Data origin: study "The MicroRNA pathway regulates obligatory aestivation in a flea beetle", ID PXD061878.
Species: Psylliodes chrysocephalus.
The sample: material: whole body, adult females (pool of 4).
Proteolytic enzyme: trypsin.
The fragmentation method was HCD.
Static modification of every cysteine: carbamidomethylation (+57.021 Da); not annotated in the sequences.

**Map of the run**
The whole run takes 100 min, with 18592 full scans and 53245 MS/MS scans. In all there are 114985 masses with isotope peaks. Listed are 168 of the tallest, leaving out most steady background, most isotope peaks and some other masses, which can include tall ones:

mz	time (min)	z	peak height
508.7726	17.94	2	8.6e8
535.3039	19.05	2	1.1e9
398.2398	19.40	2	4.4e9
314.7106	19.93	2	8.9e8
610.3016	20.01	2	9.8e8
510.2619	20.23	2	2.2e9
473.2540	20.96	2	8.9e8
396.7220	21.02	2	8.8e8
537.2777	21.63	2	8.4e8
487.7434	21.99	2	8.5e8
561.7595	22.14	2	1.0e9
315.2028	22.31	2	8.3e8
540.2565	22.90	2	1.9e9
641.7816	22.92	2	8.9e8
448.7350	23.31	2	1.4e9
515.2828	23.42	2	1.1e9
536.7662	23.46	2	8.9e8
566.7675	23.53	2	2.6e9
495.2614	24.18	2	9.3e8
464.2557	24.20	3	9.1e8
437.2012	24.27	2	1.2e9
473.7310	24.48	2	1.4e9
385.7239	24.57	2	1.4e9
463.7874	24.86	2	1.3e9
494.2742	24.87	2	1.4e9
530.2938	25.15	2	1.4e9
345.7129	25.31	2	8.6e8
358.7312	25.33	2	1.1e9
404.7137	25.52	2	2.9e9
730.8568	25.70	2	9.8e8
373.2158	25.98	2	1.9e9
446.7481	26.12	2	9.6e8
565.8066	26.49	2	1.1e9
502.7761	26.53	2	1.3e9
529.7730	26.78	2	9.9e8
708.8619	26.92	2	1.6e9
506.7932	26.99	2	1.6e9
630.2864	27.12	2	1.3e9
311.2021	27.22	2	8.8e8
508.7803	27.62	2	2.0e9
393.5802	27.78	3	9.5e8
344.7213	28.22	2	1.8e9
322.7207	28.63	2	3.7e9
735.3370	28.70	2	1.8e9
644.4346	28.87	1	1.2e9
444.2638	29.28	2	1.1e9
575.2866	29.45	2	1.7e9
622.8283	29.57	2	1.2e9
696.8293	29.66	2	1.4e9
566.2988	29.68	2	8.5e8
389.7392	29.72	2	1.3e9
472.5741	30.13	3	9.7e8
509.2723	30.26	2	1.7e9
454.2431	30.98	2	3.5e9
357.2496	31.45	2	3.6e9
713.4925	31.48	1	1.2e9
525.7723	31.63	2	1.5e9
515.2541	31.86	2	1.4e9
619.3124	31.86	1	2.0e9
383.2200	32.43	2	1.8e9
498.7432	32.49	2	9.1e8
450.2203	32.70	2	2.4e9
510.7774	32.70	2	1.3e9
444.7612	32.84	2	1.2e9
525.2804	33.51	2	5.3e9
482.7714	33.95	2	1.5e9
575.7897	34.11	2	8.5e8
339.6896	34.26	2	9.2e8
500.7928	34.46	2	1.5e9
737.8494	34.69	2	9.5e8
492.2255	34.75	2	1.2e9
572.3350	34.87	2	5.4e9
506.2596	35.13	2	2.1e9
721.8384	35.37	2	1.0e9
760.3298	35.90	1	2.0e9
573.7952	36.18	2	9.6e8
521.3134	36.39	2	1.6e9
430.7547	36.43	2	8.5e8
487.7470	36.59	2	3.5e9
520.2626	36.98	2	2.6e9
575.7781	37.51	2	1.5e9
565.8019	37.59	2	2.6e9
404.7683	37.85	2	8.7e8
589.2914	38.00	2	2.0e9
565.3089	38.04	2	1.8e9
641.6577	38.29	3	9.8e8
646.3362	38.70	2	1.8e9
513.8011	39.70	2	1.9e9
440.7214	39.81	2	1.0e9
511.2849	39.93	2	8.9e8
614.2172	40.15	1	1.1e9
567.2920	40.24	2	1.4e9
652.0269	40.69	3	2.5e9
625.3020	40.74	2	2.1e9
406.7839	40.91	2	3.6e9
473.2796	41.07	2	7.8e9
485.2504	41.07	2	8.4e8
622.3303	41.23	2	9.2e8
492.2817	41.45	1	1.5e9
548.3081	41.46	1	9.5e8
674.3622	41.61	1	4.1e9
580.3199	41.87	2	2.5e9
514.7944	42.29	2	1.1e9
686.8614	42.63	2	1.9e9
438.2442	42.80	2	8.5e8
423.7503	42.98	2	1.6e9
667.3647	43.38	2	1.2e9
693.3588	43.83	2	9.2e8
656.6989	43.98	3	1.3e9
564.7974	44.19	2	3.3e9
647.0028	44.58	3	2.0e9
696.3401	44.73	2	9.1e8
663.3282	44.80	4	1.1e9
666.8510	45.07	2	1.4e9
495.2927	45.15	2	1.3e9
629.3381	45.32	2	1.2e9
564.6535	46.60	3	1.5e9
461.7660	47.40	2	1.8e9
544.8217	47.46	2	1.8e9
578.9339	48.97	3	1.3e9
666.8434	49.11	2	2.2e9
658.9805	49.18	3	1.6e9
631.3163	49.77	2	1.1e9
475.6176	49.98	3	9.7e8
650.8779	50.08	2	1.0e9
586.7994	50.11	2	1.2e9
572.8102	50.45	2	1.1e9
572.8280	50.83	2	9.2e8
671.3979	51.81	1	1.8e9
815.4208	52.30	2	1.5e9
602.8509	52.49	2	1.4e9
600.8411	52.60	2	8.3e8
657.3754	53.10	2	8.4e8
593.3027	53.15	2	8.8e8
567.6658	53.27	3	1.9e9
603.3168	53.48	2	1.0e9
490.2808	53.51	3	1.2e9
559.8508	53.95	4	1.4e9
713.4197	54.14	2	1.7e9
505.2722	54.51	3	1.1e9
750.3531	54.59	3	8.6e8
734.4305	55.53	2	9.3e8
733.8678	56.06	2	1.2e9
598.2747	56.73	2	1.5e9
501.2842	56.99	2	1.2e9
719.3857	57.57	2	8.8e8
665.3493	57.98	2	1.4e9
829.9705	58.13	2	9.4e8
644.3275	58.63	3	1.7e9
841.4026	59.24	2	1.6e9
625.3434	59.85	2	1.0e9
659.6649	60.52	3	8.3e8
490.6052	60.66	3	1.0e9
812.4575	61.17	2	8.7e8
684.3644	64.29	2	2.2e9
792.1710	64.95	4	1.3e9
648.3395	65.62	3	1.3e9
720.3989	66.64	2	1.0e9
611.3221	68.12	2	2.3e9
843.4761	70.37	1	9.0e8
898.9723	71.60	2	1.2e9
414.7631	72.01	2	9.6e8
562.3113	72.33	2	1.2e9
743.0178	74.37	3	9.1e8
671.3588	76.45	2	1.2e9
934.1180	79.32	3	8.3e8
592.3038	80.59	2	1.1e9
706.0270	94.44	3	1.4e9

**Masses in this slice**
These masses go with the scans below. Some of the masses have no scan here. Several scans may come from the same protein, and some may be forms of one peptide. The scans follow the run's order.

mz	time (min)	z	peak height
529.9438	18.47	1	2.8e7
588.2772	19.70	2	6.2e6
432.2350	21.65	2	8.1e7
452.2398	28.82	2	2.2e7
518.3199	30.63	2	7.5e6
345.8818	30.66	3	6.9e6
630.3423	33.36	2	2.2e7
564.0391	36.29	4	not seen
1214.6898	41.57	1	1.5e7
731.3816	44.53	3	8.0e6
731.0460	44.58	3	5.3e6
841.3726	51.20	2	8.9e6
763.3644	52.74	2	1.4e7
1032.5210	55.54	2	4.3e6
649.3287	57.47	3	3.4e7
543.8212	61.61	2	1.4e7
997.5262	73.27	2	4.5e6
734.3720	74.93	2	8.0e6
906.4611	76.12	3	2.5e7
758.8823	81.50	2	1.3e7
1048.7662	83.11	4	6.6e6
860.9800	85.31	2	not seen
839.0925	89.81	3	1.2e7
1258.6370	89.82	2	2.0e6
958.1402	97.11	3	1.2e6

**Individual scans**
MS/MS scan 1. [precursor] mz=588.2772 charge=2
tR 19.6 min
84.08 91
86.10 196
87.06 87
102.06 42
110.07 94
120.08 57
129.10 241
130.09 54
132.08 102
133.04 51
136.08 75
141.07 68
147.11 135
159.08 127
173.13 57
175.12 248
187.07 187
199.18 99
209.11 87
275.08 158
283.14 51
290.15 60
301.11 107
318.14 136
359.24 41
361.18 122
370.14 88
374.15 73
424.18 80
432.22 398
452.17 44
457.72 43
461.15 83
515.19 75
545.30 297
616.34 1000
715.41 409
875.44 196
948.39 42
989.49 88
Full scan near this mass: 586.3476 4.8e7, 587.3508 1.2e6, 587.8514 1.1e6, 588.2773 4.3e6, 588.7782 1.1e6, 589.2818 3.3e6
Peptide candidates:
#1 GENCVAIAADR: high
Protein: Proteasome subunit beta (PSYICH_LOCUS8273, A0A9P0GF49)
Peak assignments:
- imm. L/I, 86.10
- imm. N, 87.06
- imm. E, 102.06
- imm. C(cam), 133.04
- a2, 159.08
- y1, 175.12
- b2, 187.07
- int. NC, 275.08
- y2, 290.15
- b3, 301.11
- y3, 361.18
- int. NCV, 374.15
- y4, 432.22
- b4, 461.15
- y5, 545.30
- y6, 616.34
- y7, 715.41
- y8, 875.44
- y9, 989.49

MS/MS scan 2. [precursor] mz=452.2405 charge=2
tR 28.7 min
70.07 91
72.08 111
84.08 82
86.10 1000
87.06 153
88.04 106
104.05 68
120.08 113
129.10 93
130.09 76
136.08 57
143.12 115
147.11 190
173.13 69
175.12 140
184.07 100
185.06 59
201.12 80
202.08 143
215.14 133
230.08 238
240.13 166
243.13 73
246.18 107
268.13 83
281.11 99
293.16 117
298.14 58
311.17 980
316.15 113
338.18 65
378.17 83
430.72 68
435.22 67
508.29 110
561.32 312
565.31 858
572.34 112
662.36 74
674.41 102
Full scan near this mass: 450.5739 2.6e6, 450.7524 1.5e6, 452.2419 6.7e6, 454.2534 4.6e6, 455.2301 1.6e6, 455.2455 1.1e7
Peptide candidates:
#1 NDISDIVK: fairly high
Protein: Succinate--CoA ligase [GDP-forming] subunit beta, mitochondrial (PSYICH_LOCUS4622, A0A9P0CNI8)
Peak assignments:
- imm. V, 72.08
- imm. K-NH3, 84.08
- imm. L/I, 86.10
- a1, 87.06
- imm. D, 88.04
- y1-H2O, 129.10
- y1-NH3, 130.09
- y1, 147.11
- a2, 202.08
- b2, 230.08
- y2, 246.18
- int. DIS-H2O, 298.14
- int. DIS, 316.15
- y5, 561.32
- y6, 674.41

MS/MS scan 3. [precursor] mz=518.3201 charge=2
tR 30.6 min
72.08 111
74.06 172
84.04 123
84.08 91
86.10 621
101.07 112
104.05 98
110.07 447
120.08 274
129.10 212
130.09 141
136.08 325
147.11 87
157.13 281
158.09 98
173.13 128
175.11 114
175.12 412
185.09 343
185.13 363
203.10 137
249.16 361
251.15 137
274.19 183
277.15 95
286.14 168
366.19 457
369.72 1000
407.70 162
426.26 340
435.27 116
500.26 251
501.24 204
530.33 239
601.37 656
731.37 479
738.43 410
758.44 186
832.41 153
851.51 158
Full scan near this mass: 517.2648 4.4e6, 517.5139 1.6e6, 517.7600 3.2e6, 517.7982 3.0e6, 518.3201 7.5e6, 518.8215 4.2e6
Peptide candidates:
#1 ALLHALIER: high
Protein: Uncharacterized protein (PSYICH_LOCUS1937, A0A9P0CLC3)
Peak assignments:
- imm. E-H2O, 84.04
- imm. L/I, 86.10
- imm. H, 110.07
- a2, 157.13
- y1-NH3, 158.09
- y1, 175.12
- b2, 185.13
- int. LH, 251.15
- y6^2, 369.72
- y7^2, 426.26
- b4, 435.27
- y4, 530.33
- y5, 601.37
- y6, 738.43
- y7, 851.51

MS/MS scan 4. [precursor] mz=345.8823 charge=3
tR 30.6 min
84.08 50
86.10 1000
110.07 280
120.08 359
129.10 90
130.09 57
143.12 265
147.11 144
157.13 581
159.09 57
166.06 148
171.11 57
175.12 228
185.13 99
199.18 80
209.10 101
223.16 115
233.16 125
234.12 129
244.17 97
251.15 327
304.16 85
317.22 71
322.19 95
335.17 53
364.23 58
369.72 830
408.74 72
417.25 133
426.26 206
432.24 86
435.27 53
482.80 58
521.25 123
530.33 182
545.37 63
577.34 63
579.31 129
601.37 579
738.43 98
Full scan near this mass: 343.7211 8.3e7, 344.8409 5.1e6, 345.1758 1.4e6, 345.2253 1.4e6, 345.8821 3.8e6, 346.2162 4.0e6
Same neutral mass as scan 3, at another charge and at about the same time. Recurring here: that scan's b2, b4, y1, y4, y5, y6, y6^2 and y7^2.
Peptide candidates:
#1 ALLHALIER: high
Protein: Uncharacterized protein (PSYICH_LOCUS1937, A0A9P0CLC3)
Peak assignments:
- imm. L/I, 86.10
- imm. H, 110.07
- a2, 157.13
- y1, 175.12
- b2, 185.13
- int. HA, 209.10
- int. LH-CO, 223.16
- int. LH, 251.15
- y2, 304.16
- int. LHA, 322.19
- int. LLH, 364.23
- y6^2, 369.72
- y3, 417.25
- y7^2, 426.26
- b4, 435.27
- y8^2, 482.80
- y4, 530.33
- y5, 601.37
- y6, 738.43

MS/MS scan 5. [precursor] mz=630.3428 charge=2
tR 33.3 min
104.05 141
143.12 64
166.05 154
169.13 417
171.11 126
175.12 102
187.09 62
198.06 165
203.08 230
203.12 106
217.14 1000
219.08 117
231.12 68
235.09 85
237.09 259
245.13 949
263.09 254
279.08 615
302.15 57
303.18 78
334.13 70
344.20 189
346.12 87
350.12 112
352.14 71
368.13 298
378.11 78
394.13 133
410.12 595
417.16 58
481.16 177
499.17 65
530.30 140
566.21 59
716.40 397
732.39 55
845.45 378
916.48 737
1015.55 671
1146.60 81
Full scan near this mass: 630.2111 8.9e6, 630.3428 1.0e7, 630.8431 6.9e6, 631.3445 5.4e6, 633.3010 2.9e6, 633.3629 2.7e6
Peptide candidates:
#1 IMVAESVNIQR: high
Protein: Succinate--CoA ligase [GDP-forming] subunit beta, mitochondrial (PSYICH_LOCUS4622, A0A9P0CNI8)
Peak assignments:
- imm. M, 104.05
- int. VA-CO, 143.12
- int. VA, 171.11
- y1, 175.12
- int. MV-CO, 203.12
- a2, 217.14
- int. MV, 231.12
- b2, 245.13
- int. MVA, 302.15
- y2, 303.18
- b3, 344.20
- y4, 530.30
- y6, 716.40
- y7, 845.45
- y8, 916.48
- y9, 1015.55
- y10, 1146.60

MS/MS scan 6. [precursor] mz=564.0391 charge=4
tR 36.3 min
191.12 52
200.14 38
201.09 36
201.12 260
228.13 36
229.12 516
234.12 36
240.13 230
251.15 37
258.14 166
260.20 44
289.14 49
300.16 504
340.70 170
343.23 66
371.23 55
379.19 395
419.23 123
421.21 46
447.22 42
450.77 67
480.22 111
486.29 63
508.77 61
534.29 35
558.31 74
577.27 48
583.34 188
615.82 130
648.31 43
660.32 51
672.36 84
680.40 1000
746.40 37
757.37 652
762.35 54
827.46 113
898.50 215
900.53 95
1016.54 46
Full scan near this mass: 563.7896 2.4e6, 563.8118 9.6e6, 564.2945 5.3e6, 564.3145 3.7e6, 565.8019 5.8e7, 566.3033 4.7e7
Peptide candidates:
#1 LHGGDPANFLDVGGGVKEDQVK at M+1: fairly high
Protein: Succinate--CoA ligase [GDP-forming] subunit beta, mitochondrial (PSYICH_LOCUS4622, A0A9P0CNI8)
Peak assignments:
- b2, 251.15
- b6^2, 289.14
- b5, 480.22
- y10^2, 508.77
- y11^2, 558.31
- b6, 577.27
- y12^2, 615.82
- b7, 648.31
- y13^2, 672.36
- y6, 746.40
- b8, 762.35
- y7-H2O, 827.46
- y10, 1016.54

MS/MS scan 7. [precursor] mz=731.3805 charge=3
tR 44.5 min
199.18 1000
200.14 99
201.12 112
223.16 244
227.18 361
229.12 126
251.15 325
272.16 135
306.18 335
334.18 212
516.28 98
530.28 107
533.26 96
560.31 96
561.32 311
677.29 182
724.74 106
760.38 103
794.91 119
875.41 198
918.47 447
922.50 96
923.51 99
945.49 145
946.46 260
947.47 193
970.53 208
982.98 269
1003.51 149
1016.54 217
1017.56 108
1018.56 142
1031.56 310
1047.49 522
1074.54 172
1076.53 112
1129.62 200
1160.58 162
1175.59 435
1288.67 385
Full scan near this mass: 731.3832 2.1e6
Peptide candidates:
#1 KIISSSGMNIITADNLDEAAK at M+1: fairly high
Protein: Succinate--CoA ligase [GDP-forming] subunit beta, mitochondrial (PSYICH_LOCUS4622, A0A9P0CNI8)
Peak assignments:
- y2-H2O, 200.14
- y2-NH3, 201.12
- y3-NH3, 272.16
- b10^2, 516.28
- y5, 533.26
- y7, 760.38
- y8, 875.41
- b9, 918.47
- y9, 946.46
- b10, 1031.56
- y10, 1047.49
- y11, 1160.58

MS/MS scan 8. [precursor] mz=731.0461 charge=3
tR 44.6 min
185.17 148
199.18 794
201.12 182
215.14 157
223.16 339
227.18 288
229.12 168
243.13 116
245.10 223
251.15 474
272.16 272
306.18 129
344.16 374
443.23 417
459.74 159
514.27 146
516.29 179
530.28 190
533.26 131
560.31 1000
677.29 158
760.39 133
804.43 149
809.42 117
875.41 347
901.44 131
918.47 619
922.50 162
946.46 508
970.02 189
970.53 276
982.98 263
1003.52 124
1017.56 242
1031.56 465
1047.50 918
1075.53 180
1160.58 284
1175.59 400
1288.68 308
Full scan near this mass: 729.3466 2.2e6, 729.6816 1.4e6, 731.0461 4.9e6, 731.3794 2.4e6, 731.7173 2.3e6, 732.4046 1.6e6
Peptide candidates:
#1 KIISSSGMNIITADNLDEAAK: fairly high
Protein: Succinate--CoA ligase [GDP-forming] subunit beta, mitochondrial (PSYICH_LOCUS4622, A0A9P0CNI8)
Peak assignments:
- y2-NH3, 201.12
- y3-NH3, 272.16
- b9^2, 459.74
- b10^2, 516.29
- y5, 533.26
- y7, 760.39
- b8, 804.43
- y8, 875.41
- b9-NH3, 901.44
- b9, 918.47
- b10, 1031.56
- y10, 1047.50
- y11, 1160.58

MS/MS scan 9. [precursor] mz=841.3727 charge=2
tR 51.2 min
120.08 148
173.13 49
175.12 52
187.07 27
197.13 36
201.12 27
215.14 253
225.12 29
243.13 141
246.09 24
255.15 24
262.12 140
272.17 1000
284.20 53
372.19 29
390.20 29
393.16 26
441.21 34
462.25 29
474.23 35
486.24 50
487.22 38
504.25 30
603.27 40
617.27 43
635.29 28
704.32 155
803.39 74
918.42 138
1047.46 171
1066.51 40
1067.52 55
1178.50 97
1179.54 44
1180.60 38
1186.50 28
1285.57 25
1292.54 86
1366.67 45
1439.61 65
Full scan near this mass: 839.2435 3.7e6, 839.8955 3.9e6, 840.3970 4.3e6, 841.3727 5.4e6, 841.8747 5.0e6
Peptide candidates:
#1 EIFNMEDVTESDPR: high
Protein: Succinate--CoA ligase [GDP-forming] subunit beta, mitochondrial (PSYICH_LOCUS4622, A0A9P0CNI8)
Peak assignments:
- imm. F, 120.08
- int. VT-CO, 173.13
- y1, 175.12
- int. VT, 201.12
- a2, 215.14
- b2-H2O, 225.12
- b2, 243.13
- int. NM, 246.09
- y2-NH3, 255.15
- int. FN, 262.12
- y2, 272.17
- b3-H2O, 372.19
- b3, 390.20
- int. FNM, 393.16
- y4, 474.23
- b4-H2O, 486.24
- b4-NH3, 487.22
- b4, 504.25
- y5, 603.27
- b5-H2O, 617.27
- b5, 635.29
- y6, 704.32
- y7, 803.39
- y8, 918.42
- y9, 1047.46
- y10, 1178.50
- y11, 1292.54
- y12, 1439.61

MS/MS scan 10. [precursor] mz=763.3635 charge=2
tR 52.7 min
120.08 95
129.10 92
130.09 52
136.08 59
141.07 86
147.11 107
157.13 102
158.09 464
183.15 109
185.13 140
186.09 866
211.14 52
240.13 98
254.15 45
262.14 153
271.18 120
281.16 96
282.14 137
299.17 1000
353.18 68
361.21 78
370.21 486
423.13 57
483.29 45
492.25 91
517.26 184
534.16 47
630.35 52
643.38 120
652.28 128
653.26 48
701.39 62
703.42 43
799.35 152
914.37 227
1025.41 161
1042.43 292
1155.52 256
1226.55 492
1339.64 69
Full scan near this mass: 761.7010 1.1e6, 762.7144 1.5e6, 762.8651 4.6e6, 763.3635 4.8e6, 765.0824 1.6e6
Peptide candidates:
#1 NAIAIQDFCMVDK at M+1: high
Protein: Succinate--CoA ligase [GDP-forming] subunit beta, mitochondrial (PSYICH_LOCUS4622, A0A9P0CNI8)
Peak assignments:
- imm. F, 120.08
- y1-H2O, 129.10
- y1-NH3, 130.09
- y1, 147.11
- int. AI-CO, 157.13
- a2, 158.09
- int. AI, 185.13
- b2, 186.09
- y2, 262.14
- a3, 271.18
- b3-H2O, 281.16
- b3-NH3, 282.14
- b3, 299.17
- b4-NH3, 353.18
- y3, 361.21
- b4, 370.21
- int. DFC, 423.13
- b5, 483.29
- y4, 492.25
- y5, 652.28
- y6, 799.35
- y7, 914.37
- y8-NH3, 1025.41
- y8, 1042.43
- y9, 1155.52
- y10, 1226.55
- y11, 1339.64

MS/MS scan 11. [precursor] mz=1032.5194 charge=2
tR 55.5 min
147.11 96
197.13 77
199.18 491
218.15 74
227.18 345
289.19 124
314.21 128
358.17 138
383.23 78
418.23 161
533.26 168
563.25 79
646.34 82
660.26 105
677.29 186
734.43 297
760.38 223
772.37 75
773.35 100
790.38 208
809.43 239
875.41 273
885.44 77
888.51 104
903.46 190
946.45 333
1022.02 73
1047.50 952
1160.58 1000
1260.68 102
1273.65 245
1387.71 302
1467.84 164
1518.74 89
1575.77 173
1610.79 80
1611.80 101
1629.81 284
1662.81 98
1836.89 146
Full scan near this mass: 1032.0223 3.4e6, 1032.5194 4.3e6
Peptide candidates:
#1 IISSSGMNIITADNLDEAAK at M+1: high
Protein: Succinate--CoA ligase [GDP-forming] subunit beta, mitochondrial (PSYICH_LOCUS4622, A0A9P0CNI8)
Peak assignments:
- y1, 147.11
- a2, 199.18
- y2, 218.15
- b2, 227.18
- y3, 289.19
- b3, 314.21
- b4-H2O, 383.23
- y4, 418.23
- y5, 533.26
- y6, 646.34
- y7, 760.38
- b8-H2O, 772.37
- b8-NH3, 773.35
- b8, 790.38
- y8, 875.41
- b9, 903.46
- y9, 946.45
- y10, 1047.50
- y11, 1160.58
- y12, 1273.65
- y13, 1387.71
- y14, 1518.74
- y15, 1575.77
- y16, 1662.81

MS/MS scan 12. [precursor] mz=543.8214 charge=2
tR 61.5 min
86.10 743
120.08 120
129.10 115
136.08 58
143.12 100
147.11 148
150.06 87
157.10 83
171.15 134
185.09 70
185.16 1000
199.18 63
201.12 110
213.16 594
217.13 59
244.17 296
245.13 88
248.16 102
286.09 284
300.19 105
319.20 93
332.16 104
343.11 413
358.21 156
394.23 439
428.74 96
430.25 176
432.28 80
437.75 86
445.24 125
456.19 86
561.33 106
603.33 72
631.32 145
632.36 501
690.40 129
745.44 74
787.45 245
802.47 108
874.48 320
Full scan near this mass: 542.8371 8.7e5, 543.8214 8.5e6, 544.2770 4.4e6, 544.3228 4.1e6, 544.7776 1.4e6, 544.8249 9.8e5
Peptide candidates:
#1 VLSPFLWPK: high
Protein: ATP-binding cassette sub-family B member 6 (PSYICH_LOCUS14523, A0A9P0D4Y1)
Peak assignments:
- imm. L/I, 86.10
- imm. F, 120.08
- y1-H2O, 129.10
- y1, 147.11
- int. SP-CO, 157.10
- int. SP, 185.09
- a2, 185.16
- int. LS, 201.12
- b2, 213.16
- int. PF-CO, 217.13
- y2, 244.17
- int. PF, 245.13
- b3, 300.19
- int. SPF, 332.16
- int. PFL, 358.21
- y6^2, 394.23
- y7-H2O^2, 428.74
- y3, 430.25
- y7^2, 437.75
- int. LSPF, 445.24
- y5, 690.40
- y6, 787.45
- y7, 874.48

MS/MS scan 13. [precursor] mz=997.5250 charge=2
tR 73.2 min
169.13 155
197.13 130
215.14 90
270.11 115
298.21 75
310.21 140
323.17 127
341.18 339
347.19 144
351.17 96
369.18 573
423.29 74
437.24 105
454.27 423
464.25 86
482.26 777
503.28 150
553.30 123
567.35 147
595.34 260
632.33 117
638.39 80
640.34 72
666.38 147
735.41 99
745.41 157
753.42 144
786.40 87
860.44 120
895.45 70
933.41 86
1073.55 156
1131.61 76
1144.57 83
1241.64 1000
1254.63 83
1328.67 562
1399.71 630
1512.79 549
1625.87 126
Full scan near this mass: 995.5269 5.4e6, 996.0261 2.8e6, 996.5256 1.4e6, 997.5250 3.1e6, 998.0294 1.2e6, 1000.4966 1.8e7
Peptide candidates:
#1 N[Deamidated]GPVIIASPAGGVDIEGVAEK: fairly high
Protein: Succinate--CoA ligase [GDP-forming] subunit beta, mitochondrial (PSYICH_LOCUS4622, A0A9P0CNI8)
Peak assignments:
- int. PV-CO, 169.13
- int. PV, 197.13
- b3, 270.11
- int. IIA, 298.21
- int. PVI, 310.21
- a4, 341.18
- y3, 347.19
- b4-H2O, 351.17
- b4, 369.18
- int. PVII, 423.29
- a5, 454.27
- b5-H2O, 464.25
- b5, 482.26
- y5, 503.28
- a6, 567.35
- b6, 595.34
- y6, 632.33
- a7, 638.39
- b7, 666.38
- b8-H2O, 735.41
- y7, 745.41
- b8, 753.42
- y8, 860.44
- y11, 1073.55
- y12, 1144.57
- y13, 1241.64
- y14, 1328.67
- y15, 1399.71
- y16, 1512.79
- y17, 1625.87

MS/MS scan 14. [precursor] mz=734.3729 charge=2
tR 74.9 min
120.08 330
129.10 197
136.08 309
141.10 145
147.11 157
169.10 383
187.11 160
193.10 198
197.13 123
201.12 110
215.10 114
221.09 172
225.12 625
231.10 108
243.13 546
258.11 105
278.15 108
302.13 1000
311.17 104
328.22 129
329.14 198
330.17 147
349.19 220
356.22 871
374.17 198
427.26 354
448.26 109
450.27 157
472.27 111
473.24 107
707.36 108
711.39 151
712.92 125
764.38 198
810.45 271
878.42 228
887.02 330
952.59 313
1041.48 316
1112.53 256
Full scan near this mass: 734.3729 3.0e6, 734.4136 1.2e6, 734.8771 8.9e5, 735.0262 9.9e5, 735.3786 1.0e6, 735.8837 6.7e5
Peptide candidates:
#1 [Acetyl]-SILAYNGGAMVAMK: high
Protein: Proteasome subunit beta (PSYICH_LOCUS8273, A0A9P0GF49)
Peak assignments:
- y1-H2O, 129.10
- imm. Y, 136.08
- y1, 147.11
- b2-H2O, 225.12
- b2, 243.13
- y2, 278.15
- a3, 328.22
- y3, 349.19
- b3, 356.22
- b4, 427.26
- y4, 448.26
- y7, 707.36
- y8, 764.38
- y9, 878.42
- y10, 1041.48
- y11, 1112.53

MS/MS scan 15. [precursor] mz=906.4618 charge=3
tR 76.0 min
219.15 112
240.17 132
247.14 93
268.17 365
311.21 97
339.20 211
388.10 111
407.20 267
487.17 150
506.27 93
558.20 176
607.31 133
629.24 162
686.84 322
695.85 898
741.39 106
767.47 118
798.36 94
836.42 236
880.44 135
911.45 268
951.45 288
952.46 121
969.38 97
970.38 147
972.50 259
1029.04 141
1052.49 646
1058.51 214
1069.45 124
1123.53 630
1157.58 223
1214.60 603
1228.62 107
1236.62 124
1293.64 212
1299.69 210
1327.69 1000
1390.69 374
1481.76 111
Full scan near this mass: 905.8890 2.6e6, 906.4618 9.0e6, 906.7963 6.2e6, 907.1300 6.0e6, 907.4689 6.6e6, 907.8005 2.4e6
Peptide candidates:
#1 VFEMGPHLFVGLPGLATDTQTVMEK: high
Protein: Proteasome subunit beta (PSYICH_LOCUS8273, A0A9P0GF49)
Peak assignments:
- a2, 219.15
- b2, 247.14
- int. GLP, 268.17
- int. PGLA, 339.20
- y3, 407.20
- y4, 506.27
- y5, 607.31
- y13-H2O^2, 686.84
- y13^2, 695.85
- b14^2, 741.39
- b7, 798.36
- y7, 836.42
- b8, 911.45
- y8, 951.45
- y19^2, 1029.04
- y9, 1052.49
- b9, 1058.51
- y10, 1123.53
- b10, 1157.58
- b11, 1214.60
- y11, 1236.62
- y12, 1293.64
- a12, 1299.69
- b12, 1327.69
- y13, 1390.69
- b14, 1481.76

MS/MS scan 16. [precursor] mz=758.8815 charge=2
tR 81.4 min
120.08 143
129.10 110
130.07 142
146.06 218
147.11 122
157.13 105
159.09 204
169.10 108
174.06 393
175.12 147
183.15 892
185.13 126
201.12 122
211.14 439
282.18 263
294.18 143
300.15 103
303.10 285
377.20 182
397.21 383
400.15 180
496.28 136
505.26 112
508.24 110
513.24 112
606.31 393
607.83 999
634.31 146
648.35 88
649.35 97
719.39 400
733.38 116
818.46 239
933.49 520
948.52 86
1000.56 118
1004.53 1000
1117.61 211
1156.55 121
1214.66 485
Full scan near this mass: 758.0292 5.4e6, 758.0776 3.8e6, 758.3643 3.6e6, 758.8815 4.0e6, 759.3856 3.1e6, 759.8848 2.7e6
Peptide candidates:
#1 [Acetyl]-MEPIADVLTQTEK: high
Protein: Uncharacterized protein (PSYICH_LOCUS1937, A0A9P0CLC3)
Peak assignments:
- y1-H2O, 129.10
- a1, 146.06
- y1, 147.11
- int. IA-CO, 157.13
- b1, 174.06
- int. PI-CO, 183.15
- int. IA, 185.13
- int. PI, 211.14
- int. PIA, 282.18
- int. IAD, 300.15
- b2, 303.10
- y3, 377.20
- int. PIAD, 397.21
- b3, 400.15
- int. PIADV, 496.28
- y4, 505.26
- b4, 513.24
- y5, 606.31
- y11^2, 607.83
- y6, 719.39
- y7, 818.46
- y8, 933.49
- y9, 1004.53
- y10, 1117.61
- y11, 1214.66

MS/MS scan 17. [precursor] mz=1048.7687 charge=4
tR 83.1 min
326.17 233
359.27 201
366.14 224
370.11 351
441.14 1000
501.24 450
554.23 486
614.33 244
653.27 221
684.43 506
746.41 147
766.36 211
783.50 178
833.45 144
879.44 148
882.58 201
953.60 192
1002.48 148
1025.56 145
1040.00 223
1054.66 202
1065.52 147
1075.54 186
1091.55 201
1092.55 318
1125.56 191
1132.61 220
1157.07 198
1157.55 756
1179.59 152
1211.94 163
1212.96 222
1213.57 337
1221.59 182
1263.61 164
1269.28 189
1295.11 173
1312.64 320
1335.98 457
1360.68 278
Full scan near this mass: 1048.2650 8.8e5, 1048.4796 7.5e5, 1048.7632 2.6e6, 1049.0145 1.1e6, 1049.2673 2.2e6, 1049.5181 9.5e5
Peptide candidates: not identified

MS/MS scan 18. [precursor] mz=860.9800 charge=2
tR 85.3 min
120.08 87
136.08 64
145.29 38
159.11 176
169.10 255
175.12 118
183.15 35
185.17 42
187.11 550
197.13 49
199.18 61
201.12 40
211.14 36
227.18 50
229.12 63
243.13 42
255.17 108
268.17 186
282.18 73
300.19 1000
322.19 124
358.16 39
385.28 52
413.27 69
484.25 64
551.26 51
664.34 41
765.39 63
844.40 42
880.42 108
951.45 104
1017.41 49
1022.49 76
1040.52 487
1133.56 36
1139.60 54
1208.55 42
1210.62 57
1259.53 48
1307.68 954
Peptide candidates:
#1 SVLLPAVPVFMYLDR at M+1: high
Protein: NADH dehydrogenase (Ubiquinone) complex I, assembly factor 6 (PSYICH_LOCUS14156, A0A9P0D9G2)
Peak assignments:
- imm. F, 120.08
- imm. Y, 136.08
- a2, 159.11
- b2-H2O, 169.10
- y1, 175.12
- int. LP-CO, 183.15
- b2, 187.11
- int. VP, 197.13
- int. LL-CO, 199.18
- int. LD-CO, 201.12
- int. LP, 211.14
- int. LL, 227.18
- int. LD, 229.12
- int. PAV, 268.17
- b3-H2O, 282.18
- b3, 300.19
- a4, 385.28
- b4, 413.27
- y6, 844.40
- y8, 1040.52
- y9, 1139.60
- y10, 1210.62
- y11, 1307.68

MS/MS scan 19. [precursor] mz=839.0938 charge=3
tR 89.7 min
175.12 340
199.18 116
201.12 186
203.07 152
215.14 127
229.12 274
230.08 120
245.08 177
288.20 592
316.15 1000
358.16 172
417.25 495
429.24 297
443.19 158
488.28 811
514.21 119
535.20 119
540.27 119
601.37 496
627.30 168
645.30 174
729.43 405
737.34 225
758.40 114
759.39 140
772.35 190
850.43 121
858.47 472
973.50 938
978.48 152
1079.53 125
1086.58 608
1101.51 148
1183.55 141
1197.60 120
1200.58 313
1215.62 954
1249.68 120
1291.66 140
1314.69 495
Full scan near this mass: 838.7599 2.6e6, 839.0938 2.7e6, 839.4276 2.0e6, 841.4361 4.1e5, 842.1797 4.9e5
Peptide candidates:
#1 SDLLSELNDNVVELDEQLAELR at M+1: high
Protein: Uncharacterized protein (PSYICH_LOCUS1937, A0A9P0CLC3)
Peak assignments:
- y1, 175.12
- int. LS, 201.12
- b2, 203.07
- int. DL, 229.12
- int. ND, 230.08
- int. DE, 245.08
- y2, 288.20
- b3, 316.15
- int. ELD, 358.16
- y3, 417.25
- b4, 429.24
- int. NDNV, 443.19
- y4, 488.28
- y5, 601.37
- b6-H2O, 627.30
- b6, 645.30
- y6, 729.43
- b7, 758.40
- y7, 858.47
- y8, 973.50
- y9, 1086.58
- b10, 1101.51
- b11-NH3, 1183.55
- y10-H2O, 1197.60
- b11, 1200.58
- y10, 1215.62
- y11, 1314.69

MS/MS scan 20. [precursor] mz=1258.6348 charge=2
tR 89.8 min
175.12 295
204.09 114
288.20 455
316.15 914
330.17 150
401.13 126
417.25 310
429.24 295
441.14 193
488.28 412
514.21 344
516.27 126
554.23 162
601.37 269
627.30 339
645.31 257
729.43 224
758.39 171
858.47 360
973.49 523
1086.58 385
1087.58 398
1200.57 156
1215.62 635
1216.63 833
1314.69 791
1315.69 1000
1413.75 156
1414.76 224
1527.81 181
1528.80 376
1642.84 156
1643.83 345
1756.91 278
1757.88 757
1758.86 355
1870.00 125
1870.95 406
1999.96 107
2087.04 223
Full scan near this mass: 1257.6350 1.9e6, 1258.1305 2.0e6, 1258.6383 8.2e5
Peptide candidates:
#1 SDLLSELNDNVVELDEQLAELR at M+2: low
#2 SDLLSELN[Deamidated]DNVVELDEQLAELR at M+1: very low
#3 SDLLSELNDN[Deamidated]VVELDEQLAELR at M+1: very low
Protein: Uncharacterized protein (PSYICH_LOCUS1937, A0A9P0CLC3)
Peak assignments (first sequence):
- y1, 175.12
- y2, 288.20
- b3, 316.15
- int. LSE, 330.17
- y3, 417.25
- b4, 429.24
- y4, 488.28
- b5, 516.27
- y5, 601.37
- b6-H2O, 627.30
- b6, 645.31
- y6, 729.43
- b7, 758.39
- y7, 858.47
- y8, 973.49
- y9, 1086.58
- y9 isotope, 1087.58
- b11, 1200.57
- y10, 1215.62
- y10 isotope, 1216.63
- y11, 1314.69
- y11 isotope, 1315.69
- y12, 1413.75
- y12 isotope, 1414.76
- y13, 1527.81
- y13 isotope, 1528.80
- y14, 1642.84

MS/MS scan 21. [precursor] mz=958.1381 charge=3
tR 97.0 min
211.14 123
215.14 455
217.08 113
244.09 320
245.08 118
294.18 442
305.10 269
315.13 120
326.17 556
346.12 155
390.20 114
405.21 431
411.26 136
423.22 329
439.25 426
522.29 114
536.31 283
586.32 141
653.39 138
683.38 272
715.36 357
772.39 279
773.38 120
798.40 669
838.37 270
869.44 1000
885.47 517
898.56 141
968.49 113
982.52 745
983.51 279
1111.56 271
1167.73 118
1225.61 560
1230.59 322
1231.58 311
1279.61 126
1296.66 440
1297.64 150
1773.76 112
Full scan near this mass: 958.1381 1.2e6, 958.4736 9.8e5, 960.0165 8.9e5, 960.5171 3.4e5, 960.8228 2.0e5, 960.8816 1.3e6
Peptide candidates:
#1 TIPIDIFEGITDEMANELADFLEFK at M+1: high
Protein: Succinate--CoA ligase [GDP-forming] subunit beta, mitochondrial (PSYICH_LOCUS4622, A0A9P0CNI8)
Peak assignments:
- int. IP, 211.14
- b2, 215.14
- int. TD, 217.08
- int. NE, 244.09
- int. DE, 245.08
- y2, 294.18
- int. ANE, 315.13
- int. PID, 326.17
- int. TDE, 346.12
- int. IFE, 390.20
- y3-H2O, 405.21
- y3, 423.22
- int. IPID, 439.25
- b5-H2O, 522.29
- y4, 536.31
- int. PIDIF, 586.32
- b6, 653.39
- y5, 683.38
- int. PIDIFE, 715.36
- y6, 798.40
- y7, 869.44
- y8, 982.52
- y9, 1111.56
- y10, 1225.61
- y11-NH3, 1279.61

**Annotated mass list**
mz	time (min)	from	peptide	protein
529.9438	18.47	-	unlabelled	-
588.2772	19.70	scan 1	GENCVAIAADR	Proteasome subunit beta (A0A9P0GF49)
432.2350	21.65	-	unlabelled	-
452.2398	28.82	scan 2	NDISDIVK	Succinate--CoA ligase [GDP-forming] subunit beta, mitochondrial (A0A9P0CNI8)
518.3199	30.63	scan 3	ALLHALIER	Uncharacterized protein (A0A9P0CLC3)
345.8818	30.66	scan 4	ALLHALIER	Uncharacterized protein (A0A9P0CLC3)
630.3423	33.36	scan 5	IMVAESVNIQR	Succinate--CoA ligase [GDP-forming] subunit beta, mitochondrial (A0A9P0CNI8)
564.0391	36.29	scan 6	LHGGDPANFLDVGGGVKEDQVK at M+1	Succinate--CoA ligase [GDP-forming] subunit beta, mitochondrial (A0A9P0CNI8)
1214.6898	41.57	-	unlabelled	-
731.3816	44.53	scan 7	KIISSSGMNIITADNLDEAAK at M+1	Succinate--CoA ligase [GDP-forming] subunit beta, mitochondrial (A0A9P0CNI8)
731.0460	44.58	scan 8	KIISSSGMNIITADNLDEAAK	Succinate--CoA ligase [GDP-forming] subunit beta, mitochondrial (A0A9P0CNI8)
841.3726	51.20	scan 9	EIFNMEDVTESDPR	Succinate--CoA ligase [GDP-forming] subunit beta, mitochondrial (A0A9P0CNI8)
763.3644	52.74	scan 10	NAIAIQDFCMVDK at M+1	Succinate--CoA ligase [GDP-forming] subunit beta, mitochondrial (A0A9P0CNI8)
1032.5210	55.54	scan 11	IISSSGMNIITADNLDEAAK at M+1	Succinate--CoA ligase [GDP-forming] subunit beta, mitochondrial (A0A9P0CNI8)
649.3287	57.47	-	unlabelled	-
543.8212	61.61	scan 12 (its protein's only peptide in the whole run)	VLSPFLWPK	ATP-binding cassette sub-family B member 6 (A0A9P0D4Y1) (rests on one peptide)
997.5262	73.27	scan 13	N[Deamidated]GPVIIASPAGGVDIEGVAEK	Succinate--CoA ligase [GDP-forming] subunit beta, mitochondrial (A0A9P0CNI8)
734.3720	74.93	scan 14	[Acetyl]-SILAYNGGAMVAMK	Proteasome subunit beta (A0A9P0GF49)
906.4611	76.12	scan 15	VFEMGPHLFVGLPGLATDTQTVMEK	Proteasome subunit beta (A0A9P0GF49)
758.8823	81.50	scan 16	[Acetyl]-MEPIADVLTQTEK	Uncharacterized protein (A0A9P0CLC3)
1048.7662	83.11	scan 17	unlabelled	-
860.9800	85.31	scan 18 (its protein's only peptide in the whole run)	SVLLPAVPVFMYLDR at M+1	NADH dehydrogenase (Ubiquinone) complex I, assembly factor 6 (A0A9P0D9G2) (rests on one peptide)
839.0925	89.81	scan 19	SDLLSELNDNVVELDEQLAELR at M+1	Uncharacterized protein (A0A9P0CLC3)
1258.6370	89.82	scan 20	SDLLSELNDNVVELDEQLAELR at M+2 (uncertain)	Uncharacterized protein (A0A9P0CLC3)
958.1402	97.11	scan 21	TIPIDIFEGITDEMANELADFLEFK at M+1	Succinate--CoA ligase [GDP-forming] subunit beta, mitochondrial (A0A9P0CNI8)

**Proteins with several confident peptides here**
- Scans 1, 14 and 15: 3 peptides of Proteasome subunit beta (PSYICH_LOCUS8273, A0A9P0GF49). These scans cover residues 2-26 and 42-66 of its 205 residues.
- Scans 2, 5, 6, 7, 8, 9, 10, 11, 13 and 21: 9 peptides of Succinate--CoA ligase [GDP-forming] subunit beta, mitochondrial (PSYICH_LOCUS4622, A0A9P0CNI8). These scans cover residues 41-53, 98-105, 127-137, 150-170, 177-201, 259-272, 309-330 and 390-410 of its 416 residues.
- Scans 3, 4, 16, 19 and 20: 3 peptides of Uncharacterized protein (PSYICH_LOCUS1937, A0A9P0CLC3). These scans cover residues 1-13, 54-75 and 148-156 of its 159 residues.